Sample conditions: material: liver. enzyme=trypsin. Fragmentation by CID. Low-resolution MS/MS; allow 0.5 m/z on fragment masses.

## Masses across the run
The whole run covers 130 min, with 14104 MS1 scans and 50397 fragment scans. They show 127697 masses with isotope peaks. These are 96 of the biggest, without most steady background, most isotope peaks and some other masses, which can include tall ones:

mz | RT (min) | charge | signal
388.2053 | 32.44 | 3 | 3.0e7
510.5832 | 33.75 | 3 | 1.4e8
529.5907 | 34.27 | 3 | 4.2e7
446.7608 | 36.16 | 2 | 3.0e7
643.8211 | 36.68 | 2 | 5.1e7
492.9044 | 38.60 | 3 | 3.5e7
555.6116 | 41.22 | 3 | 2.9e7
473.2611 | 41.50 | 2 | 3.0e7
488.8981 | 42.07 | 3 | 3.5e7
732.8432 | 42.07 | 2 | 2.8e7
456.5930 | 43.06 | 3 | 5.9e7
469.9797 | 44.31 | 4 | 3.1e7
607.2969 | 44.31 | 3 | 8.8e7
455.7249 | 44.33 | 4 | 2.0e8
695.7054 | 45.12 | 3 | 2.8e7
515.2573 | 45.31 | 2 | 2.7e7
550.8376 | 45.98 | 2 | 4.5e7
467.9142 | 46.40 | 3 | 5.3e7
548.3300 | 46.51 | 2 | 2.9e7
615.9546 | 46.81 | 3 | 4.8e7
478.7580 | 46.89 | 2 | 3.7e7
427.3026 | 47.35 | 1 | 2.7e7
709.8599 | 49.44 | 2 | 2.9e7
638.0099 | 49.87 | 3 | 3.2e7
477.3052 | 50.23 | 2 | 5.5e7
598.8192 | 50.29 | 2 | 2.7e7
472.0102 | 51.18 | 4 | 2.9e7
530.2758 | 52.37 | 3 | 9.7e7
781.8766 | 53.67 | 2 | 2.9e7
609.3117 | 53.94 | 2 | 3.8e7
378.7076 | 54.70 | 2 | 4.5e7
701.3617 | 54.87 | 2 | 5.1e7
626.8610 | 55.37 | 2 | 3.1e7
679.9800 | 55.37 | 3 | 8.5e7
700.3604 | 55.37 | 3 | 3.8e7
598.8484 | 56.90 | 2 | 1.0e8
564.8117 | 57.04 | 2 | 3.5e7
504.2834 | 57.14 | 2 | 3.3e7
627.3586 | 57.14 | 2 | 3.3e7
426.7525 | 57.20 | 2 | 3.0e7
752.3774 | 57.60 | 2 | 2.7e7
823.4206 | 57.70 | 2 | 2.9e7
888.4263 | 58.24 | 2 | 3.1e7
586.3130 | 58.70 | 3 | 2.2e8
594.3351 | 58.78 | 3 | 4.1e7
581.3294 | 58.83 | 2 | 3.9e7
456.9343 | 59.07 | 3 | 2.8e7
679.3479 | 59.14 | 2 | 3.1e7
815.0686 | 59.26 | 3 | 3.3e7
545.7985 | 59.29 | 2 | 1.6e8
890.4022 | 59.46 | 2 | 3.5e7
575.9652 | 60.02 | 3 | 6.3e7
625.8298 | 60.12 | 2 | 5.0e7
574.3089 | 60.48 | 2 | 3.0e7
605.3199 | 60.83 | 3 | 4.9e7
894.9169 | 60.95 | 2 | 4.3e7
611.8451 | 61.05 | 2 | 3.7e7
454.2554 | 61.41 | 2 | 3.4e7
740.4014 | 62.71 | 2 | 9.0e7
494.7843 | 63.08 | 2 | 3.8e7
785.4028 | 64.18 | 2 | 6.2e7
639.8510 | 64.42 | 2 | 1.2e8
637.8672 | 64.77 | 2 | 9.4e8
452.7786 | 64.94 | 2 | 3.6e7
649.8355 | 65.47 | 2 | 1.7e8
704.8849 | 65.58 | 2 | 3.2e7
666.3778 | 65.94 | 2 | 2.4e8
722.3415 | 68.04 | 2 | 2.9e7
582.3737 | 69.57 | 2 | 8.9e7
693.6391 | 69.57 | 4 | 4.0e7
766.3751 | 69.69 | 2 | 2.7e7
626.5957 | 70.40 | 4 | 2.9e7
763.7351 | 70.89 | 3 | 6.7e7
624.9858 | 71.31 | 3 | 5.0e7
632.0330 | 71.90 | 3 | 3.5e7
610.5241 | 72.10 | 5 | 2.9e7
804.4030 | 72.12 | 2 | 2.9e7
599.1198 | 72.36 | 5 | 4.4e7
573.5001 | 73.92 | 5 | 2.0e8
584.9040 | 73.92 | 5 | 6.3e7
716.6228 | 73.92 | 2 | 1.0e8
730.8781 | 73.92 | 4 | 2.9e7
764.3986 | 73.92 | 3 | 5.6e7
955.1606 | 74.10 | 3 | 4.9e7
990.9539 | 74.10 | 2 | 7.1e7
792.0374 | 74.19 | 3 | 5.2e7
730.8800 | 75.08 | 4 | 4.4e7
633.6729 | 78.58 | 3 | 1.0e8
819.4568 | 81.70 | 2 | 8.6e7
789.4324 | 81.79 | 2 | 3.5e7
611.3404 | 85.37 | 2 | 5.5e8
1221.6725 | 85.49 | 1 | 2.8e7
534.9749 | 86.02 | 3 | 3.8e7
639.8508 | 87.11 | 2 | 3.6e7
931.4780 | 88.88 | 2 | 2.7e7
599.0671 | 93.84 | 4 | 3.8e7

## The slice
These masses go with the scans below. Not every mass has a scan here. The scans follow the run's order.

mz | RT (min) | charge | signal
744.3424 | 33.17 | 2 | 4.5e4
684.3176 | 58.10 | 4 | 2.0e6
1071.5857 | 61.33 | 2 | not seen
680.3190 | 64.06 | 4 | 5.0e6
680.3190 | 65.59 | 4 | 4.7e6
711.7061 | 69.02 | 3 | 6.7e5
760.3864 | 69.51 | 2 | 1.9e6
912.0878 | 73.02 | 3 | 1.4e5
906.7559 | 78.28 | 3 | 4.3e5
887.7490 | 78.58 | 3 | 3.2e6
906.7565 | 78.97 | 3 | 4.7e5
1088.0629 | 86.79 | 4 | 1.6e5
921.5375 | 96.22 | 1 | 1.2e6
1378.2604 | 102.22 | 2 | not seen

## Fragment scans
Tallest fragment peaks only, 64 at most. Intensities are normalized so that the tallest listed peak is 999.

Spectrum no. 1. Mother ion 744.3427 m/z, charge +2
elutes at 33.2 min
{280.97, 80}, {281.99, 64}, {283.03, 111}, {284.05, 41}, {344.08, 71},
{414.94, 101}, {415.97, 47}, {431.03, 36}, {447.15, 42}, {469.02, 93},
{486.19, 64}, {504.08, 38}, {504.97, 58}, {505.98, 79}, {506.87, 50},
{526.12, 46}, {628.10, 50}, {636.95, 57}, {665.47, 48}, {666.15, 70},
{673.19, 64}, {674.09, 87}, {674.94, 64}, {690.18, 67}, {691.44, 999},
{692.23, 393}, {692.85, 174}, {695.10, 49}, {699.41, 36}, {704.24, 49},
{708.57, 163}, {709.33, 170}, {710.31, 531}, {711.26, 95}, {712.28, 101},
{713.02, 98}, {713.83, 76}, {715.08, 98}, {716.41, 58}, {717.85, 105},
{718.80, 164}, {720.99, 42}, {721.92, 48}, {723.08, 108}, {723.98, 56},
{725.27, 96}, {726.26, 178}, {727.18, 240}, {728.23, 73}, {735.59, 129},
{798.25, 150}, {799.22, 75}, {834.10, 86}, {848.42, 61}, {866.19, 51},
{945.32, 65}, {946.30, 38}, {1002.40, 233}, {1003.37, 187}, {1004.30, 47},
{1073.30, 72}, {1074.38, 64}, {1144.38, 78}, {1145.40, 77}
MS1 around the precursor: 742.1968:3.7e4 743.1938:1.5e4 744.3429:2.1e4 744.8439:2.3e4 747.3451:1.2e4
Labelled peaks:
344.08: b3
414.94: b4
447.15: y4
469.02: b5-NH3
486.19: b5
526.12: b6-NH3
673.19: b7-NH3
690.18: b7
735.59: prec-H2O^2
798.25: y7
799.22: y7 isotope
945.32: y8
946.30: y8 isotope
1002.40: y9
1003.37: y9 isotope
1073.30: y10
1144.38: y11
Best match: (cam)-TGQAAGFSYTDANK, probable

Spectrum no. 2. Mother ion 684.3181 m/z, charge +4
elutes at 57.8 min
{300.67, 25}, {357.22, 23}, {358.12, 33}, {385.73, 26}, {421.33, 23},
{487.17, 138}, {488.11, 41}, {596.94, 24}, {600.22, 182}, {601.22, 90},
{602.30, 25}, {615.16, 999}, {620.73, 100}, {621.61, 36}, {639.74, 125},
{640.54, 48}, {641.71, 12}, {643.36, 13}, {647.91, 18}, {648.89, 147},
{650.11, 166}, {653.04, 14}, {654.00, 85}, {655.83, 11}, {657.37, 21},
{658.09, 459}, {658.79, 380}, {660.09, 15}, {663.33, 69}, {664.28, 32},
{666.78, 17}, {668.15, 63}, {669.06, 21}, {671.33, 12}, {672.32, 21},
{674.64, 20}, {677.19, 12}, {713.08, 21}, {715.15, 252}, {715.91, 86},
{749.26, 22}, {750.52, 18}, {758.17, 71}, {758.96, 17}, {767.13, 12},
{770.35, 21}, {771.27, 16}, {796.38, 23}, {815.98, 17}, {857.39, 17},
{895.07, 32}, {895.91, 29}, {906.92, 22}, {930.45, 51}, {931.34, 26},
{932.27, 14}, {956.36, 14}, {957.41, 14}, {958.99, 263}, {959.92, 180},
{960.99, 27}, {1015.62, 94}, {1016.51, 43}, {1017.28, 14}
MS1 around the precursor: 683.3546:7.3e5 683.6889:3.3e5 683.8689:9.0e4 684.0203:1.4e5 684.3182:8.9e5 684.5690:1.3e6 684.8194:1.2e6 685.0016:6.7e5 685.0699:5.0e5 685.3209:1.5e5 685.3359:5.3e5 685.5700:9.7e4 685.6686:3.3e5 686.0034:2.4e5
Labelled peaks:
300.67: y5^2
357.22: y6^2
358.12: y3
385.73: y7^2
421.33: y8^2
487.17: y4
488.11: y4 isotope
600.22: y5
601.22: y5 isotope
658.79: y17^3
770.35: y7
Best match: (cam)-SPWSMDENLM(ox)HISYEAGILENPK, outside chance / SPWSMDENLM(ox)H(cam)ISYEAGILENPK, outside chance
The doubt is over which residue is modified.

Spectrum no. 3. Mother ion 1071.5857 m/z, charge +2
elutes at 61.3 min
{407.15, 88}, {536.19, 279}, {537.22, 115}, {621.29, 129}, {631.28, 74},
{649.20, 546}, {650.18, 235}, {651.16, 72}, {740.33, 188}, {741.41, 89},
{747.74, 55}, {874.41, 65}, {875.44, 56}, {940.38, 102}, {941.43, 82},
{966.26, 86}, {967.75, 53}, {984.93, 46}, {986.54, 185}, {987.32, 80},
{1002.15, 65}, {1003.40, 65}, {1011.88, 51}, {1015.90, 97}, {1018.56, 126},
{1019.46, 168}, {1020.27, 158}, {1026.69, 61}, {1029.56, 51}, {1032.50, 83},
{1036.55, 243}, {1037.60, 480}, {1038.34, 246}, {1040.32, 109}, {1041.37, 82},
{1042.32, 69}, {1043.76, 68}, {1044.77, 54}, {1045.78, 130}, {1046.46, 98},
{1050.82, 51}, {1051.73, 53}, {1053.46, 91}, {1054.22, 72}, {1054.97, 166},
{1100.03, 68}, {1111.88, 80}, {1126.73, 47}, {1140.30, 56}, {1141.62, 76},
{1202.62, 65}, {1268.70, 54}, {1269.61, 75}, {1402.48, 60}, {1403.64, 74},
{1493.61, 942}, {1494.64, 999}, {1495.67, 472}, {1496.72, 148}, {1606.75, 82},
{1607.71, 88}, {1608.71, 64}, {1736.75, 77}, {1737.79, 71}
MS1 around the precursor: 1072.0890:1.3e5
Labelled peaks:
407.15: b4
536.19: b5
537.22: b5 isotope
621.29: a6
631.28: b6-H2O
649.20: b6
650.18: b6 isotope
740.33: y7
741.41: y7 isotope
874.41: b9
940.38: y9
986.54: y19^2
1202.62: b12
1268.70: y12
1402.48: b14
1493.61: y15
1494.64: y15 isotope
1606.75: y16
1607.71: y16 isotope
Best match: GIHVEIPGAQAESLGPLQVAR, secure

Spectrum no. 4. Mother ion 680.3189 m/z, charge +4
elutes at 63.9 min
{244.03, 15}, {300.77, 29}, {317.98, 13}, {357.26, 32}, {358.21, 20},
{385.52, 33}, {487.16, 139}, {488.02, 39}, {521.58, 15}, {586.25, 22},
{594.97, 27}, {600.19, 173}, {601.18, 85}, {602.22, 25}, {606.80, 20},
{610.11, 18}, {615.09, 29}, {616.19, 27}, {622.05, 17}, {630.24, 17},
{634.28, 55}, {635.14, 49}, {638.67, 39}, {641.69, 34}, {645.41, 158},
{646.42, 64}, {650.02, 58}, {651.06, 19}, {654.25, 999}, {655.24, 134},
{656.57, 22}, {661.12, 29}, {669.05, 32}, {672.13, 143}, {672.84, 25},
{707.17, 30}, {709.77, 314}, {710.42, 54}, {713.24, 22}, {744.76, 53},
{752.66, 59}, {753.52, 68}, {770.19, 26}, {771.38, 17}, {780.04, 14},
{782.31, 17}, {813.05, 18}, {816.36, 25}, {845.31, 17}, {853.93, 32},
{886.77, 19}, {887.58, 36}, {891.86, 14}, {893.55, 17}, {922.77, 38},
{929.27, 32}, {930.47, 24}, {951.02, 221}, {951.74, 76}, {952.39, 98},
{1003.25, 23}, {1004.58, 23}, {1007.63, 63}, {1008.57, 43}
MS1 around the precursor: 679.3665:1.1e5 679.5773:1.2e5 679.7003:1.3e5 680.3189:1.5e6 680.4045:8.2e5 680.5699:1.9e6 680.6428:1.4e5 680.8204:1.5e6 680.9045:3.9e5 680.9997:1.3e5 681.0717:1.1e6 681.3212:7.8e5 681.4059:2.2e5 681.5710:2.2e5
Labelled peaks:
487.16: y4
488.02: y4 isotope
600.19: y5
601.18: y5 isotope
713.24: y6
952.39: y9-H2O
Best match: (cam)-SPWSMDENLMHISYEAGILENPK, outside chance / SPWSMDENLMH(cam)ISYEAGILENPK, outside chance
The doubt is over which residue is modified.

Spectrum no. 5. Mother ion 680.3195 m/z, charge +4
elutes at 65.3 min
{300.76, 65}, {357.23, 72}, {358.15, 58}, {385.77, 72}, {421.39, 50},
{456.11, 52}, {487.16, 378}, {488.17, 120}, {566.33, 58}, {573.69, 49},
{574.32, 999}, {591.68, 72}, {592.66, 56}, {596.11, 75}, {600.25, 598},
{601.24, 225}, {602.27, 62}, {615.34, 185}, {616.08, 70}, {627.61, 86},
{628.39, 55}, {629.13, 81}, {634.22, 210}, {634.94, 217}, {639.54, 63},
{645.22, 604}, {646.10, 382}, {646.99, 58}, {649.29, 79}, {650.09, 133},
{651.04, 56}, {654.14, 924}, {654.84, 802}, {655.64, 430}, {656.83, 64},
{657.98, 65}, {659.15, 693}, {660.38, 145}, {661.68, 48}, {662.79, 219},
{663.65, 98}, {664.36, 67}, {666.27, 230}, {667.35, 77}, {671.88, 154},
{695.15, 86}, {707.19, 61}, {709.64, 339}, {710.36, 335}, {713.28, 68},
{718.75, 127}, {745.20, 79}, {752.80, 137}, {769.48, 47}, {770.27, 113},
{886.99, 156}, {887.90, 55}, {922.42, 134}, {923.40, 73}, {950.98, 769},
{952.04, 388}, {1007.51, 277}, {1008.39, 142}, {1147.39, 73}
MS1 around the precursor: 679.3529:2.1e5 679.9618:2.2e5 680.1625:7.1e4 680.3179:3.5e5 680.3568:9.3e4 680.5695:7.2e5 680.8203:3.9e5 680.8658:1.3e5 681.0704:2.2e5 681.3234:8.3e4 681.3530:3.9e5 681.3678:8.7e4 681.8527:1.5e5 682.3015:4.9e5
Labelled peaks:
300.76: y5^2
357.23: y6^2
385.77: y7^2
421.39: y8^2
487.16: y4
488.17: y4 isotope
600.25: y5
601.24: y5 isotope
713.28: y6
770.27: y7
Best match: (cam)-SPWSMDENLMHISYEAGILENPK, favoured

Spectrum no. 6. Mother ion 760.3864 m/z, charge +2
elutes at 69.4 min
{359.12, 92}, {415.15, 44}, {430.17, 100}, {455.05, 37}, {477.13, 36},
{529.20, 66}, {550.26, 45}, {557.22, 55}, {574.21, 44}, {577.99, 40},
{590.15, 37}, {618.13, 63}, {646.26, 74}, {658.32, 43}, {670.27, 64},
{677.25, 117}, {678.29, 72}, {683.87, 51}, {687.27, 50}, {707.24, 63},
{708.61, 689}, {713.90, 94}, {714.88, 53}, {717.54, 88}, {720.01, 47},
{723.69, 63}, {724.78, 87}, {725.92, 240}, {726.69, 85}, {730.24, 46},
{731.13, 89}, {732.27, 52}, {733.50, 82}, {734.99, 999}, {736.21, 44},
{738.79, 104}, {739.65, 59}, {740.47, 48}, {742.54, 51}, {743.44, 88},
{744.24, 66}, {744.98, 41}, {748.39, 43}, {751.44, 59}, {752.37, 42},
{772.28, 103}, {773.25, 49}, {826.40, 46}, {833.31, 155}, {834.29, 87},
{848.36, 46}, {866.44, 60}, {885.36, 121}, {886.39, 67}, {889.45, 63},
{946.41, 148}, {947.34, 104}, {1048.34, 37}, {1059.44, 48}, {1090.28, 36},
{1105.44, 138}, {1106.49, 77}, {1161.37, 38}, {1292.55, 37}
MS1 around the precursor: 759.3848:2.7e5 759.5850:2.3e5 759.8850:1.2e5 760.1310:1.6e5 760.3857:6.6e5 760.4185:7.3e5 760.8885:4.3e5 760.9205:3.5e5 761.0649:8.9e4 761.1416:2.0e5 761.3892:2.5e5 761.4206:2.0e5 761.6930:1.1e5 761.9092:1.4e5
Labelled peaks:
359.12: y3
415.15: b3
430.17: y4
455.05: b4-NH3
529.20: y5
618.13: b5-NH3
646.26: y11^2
730.24: b6-H2O
731.13: b6-NH3
732.27: b6-NH3 isotope
772.28: y7
773.25: y7 isotope
885.36: y8
886.39: y8 isotope
1090.28: b9
1105.44: y10
1106.49: y10 isotope
1161.37: b10
Best match: (cam)-GNWGYLDQVAALR, outside chance

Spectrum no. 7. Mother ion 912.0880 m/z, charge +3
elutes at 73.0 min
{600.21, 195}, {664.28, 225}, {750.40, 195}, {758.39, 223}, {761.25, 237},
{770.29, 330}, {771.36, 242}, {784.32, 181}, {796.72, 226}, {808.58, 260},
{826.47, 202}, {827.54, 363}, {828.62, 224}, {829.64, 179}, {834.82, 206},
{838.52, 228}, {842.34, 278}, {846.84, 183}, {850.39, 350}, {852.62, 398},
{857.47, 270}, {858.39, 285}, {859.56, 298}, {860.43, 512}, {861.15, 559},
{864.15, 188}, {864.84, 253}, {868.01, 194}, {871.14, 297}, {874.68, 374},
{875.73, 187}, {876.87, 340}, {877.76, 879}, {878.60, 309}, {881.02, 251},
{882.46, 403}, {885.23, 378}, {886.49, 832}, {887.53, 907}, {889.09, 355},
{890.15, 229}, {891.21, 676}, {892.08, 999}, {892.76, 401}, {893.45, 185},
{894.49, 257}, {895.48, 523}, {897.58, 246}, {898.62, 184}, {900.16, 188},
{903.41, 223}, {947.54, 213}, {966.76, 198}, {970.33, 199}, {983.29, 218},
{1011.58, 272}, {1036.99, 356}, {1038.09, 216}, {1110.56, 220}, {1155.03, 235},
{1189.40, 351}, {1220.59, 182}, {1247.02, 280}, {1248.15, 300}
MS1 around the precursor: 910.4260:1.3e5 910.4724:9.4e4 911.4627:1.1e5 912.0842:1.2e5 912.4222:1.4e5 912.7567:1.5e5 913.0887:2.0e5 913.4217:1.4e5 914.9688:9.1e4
Labelled peaks:
600.21: y5
770.29: y7
947.54: b15^2
983.29: b16^2
1011.58: b17^2
1036.99: y18^2
1110.56: y19^2
1189.40: b20^2
1220.59: y11
1247.02: y21^2
Best match: (cam)-SPWSM(ox)DENLMHISYEAGILENPK, outside chance / (cam)-SPWSMDENLM(ox)HISYEAGILENPK, outside chance
The doubt is over which residue is modified.

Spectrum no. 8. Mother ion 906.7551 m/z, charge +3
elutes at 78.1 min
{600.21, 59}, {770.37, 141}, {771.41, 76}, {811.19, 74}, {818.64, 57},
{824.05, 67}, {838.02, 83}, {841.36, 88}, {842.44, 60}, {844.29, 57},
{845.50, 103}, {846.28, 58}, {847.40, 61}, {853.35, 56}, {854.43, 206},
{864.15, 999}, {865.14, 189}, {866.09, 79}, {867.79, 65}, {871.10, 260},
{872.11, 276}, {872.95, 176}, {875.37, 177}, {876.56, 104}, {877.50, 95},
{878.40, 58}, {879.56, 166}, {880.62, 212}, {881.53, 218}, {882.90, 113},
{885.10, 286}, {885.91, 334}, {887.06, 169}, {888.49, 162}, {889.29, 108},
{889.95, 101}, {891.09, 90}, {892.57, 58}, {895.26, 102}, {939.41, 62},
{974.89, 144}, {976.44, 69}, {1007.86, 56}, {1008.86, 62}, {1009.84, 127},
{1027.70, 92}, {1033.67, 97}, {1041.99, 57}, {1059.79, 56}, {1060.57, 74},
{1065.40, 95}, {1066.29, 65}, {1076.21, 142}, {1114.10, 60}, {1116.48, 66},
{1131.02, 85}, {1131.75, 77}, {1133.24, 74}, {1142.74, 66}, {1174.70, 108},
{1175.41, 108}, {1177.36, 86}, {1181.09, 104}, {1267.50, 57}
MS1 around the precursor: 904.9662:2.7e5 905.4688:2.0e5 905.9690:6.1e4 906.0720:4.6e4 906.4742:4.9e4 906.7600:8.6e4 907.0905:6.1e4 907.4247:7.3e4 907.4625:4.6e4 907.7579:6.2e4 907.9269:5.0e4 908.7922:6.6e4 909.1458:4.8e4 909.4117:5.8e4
Labelled peaks:
600.21: y5
770.37: y7
771.41: y7 isotope
841.36: y8
842.44: y8 isotope
845.50: y21^3
939.41: b15^2
974.89: b16^2
1027.70: y9
1065.40: y18^2
1116.48: b19^2
1131.02: y19^2
1174.70: y20^2
1181.09: b20^2
1267.50: y21^2
Best match: SPWSMDENLMHISYE(cam)AGILENPK, uncertain / SPWSMDENLMH(cam)ISYEAGILENPK, outside chance / SPWSMDENLM(cam)HISYEAGILENPK, outside chance
The doubt is over which residue is modified.

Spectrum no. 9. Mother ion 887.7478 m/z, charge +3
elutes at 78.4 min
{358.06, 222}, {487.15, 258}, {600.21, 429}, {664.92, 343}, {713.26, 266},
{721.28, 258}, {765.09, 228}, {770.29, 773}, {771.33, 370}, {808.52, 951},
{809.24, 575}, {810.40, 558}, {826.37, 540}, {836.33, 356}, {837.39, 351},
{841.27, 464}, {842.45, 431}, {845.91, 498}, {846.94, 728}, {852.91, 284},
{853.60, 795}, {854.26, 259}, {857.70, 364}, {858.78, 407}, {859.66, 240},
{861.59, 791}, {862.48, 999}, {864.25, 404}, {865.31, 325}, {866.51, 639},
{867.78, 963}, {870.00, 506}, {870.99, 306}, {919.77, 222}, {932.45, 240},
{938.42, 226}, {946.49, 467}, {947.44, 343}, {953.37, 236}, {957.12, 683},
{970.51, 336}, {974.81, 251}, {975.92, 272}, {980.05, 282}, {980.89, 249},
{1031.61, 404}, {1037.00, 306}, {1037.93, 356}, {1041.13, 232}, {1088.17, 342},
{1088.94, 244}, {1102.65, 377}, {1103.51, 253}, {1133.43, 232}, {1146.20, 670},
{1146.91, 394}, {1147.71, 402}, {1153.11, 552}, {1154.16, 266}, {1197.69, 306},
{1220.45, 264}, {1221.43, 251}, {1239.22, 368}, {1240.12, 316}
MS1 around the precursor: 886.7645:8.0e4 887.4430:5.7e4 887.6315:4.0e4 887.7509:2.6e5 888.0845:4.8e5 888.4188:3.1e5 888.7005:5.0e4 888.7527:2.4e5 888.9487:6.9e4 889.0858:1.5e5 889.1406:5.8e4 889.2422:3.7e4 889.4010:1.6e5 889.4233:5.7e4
Labelled peaks:
358.06: y3
487.15: y4
600.21: y5
664.92: b11^2
713.26: y6
721.28: b12^2
765.09: b13^2
770.29: y7
771.33: y7 isotope
841.27: y8
857.70: y15^2
858.78: y22^3
946.49: b16^2
953.37: y9-NH3
970.51: y9
974.81: b17^2
1031.61: b18^2
1037.00: y18^2
1088.17: b19^2
1102.65: y19^2
1133.43: y10
1146.20: y20^2
1220.45: y11
1221.43: y11 isotope
1239.22: y21^2
Best match: SPWSMDENLMHISYEAGILENPK, secure

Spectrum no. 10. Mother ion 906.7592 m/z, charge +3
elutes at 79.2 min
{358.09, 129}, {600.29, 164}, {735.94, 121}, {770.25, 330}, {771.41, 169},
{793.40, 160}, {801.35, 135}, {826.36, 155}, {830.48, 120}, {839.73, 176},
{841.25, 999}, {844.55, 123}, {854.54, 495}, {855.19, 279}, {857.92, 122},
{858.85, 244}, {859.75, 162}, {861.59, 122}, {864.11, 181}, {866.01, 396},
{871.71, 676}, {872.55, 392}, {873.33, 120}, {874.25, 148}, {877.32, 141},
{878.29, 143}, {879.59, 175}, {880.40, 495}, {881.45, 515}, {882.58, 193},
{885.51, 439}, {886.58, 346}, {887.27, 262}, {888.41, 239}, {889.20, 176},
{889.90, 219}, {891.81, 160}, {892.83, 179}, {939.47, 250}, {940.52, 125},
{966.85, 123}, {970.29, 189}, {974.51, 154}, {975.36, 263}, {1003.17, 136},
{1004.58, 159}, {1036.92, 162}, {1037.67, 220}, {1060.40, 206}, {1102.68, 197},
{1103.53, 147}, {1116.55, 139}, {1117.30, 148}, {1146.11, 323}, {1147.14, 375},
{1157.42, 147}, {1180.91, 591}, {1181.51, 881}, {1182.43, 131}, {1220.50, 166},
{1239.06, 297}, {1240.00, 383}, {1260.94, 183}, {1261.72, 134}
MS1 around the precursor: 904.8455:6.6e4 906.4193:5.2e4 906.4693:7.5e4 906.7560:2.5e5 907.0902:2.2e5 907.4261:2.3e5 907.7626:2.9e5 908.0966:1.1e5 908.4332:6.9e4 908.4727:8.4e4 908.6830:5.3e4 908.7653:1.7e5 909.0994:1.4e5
Against scan 9, this peptide measures about 57.03 Da heavier. Shared peaks include scan 9's y9, y11, y15^2, y18^2, y19^2, y20^2, y21^2 and y22^3. Shifted by that mass, divided by the ion's charge: scan 9's b13^2 to 793.40, b17^2 to 1003.17, b19^2 to 1116.55.
Labelled peaks:
358.09: y3
600.29: y5
735.94: y13^2
770.25: y7
771.41: y7 isotope
793.40: b13^2
801.35: y14^2
841.25: y8
857.92: y15^2
858.85: y22^3
939.47: b15^2
970.29: y9
1003.17: b17^2
1036.92: y18^2
1102.68: y19^2
1116.55: b19^2
1117.30: b9
1146.11: y20^2
1181.51: b20^2
1220.50: y11
1239.06: y21^2
Best match: (cam)-SPWSMDENLMHISYEAGILENPK, favoured

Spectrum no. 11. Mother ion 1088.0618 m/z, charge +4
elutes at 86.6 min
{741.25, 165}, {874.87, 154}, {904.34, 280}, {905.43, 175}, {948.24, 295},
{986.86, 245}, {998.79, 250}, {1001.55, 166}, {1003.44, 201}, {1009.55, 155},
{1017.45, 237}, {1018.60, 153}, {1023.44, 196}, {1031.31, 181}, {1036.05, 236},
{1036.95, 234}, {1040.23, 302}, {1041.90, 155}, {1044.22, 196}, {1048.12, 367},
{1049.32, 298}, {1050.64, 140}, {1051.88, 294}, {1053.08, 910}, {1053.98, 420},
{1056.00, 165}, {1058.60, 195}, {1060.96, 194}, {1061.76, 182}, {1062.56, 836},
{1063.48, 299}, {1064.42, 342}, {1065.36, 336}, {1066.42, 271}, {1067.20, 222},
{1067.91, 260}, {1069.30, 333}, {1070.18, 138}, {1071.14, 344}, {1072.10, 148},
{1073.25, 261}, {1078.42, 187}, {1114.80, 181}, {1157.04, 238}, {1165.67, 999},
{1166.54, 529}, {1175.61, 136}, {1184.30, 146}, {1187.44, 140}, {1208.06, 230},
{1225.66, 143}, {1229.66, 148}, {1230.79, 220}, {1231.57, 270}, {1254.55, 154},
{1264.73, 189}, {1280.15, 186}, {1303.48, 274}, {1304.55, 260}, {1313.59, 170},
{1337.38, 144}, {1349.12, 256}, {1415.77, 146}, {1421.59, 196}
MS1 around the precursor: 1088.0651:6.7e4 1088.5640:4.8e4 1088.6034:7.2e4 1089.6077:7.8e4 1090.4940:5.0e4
Labelled peaks: no ion series assigned
Best match: no peptide assigned

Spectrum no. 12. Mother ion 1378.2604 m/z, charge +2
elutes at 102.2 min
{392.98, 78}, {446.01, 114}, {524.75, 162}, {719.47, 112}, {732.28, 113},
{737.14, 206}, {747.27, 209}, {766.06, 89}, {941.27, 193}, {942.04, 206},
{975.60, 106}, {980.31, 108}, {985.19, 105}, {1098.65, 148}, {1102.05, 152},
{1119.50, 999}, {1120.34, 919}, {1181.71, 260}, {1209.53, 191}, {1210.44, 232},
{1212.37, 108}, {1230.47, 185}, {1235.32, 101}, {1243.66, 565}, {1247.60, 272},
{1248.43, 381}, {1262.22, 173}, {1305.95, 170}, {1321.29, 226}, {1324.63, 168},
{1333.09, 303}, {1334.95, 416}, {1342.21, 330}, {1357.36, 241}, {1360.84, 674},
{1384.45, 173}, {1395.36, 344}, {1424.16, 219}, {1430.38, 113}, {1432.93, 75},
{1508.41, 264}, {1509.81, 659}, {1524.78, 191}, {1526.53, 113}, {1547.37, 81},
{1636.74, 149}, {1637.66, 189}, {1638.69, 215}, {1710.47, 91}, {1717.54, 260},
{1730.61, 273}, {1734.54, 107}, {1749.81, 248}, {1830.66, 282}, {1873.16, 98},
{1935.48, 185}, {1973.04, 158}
Labelled peaks:
446.01: b4
737.14: b7-H2O
747.27: y6-H2O
1119.50: y10
1181.71: a11
1209.53: b11
1230.47: y11-NH3
1247.60: y11
1324.63: b12
1360.84: y12
1636.74: b15
1637.66: b15 isotope
1973.04: b19-H2O
Best match: (cam)-ISTSLPVLDLIDAIQPGSINYDLLK, uncertain

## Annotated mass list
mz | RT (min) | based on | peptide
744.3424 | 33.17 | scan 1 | (cam)-TGQAAGFSYTDANK
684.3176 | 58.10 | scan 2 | (cam)-SPWSMDENLM(ox)HISYEAGILENPK (only a guess)
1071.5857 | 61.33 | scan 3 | GIHVEIPGAQAESLGPLQVAR
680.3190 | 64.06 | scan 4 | (cam)-SPWSMDENLMHISYEAGILENPK (only a guess)
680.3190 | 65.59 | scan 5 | (cam)-SPWSMDENLMHISYEAGILENPK (uncertain)
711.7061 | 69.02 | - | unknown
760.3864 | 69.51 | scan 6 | (cam)-GNWGYLDQVAALR (only a guess)
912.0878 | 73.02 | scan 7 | (cam)-SPWSM(ox)DENLMHISYEAGILENPK (only a guess)
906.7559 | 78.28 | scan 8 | SPWSMDENLMHISYE(cam)AGILENPK (only a guess)
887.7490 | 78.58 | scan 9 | SPWSMDENLMHISYEAGILENPK
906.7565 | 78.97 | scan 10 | (cam)-SPWSMDENLMHISYEAGILENPK (uncertain)
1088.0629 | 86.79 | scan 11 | unknown
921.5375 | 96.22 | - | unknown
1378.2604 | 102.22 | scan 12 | (cam)-ISTSLPVLDLIDAIQPGSINYDLLK (only a guess)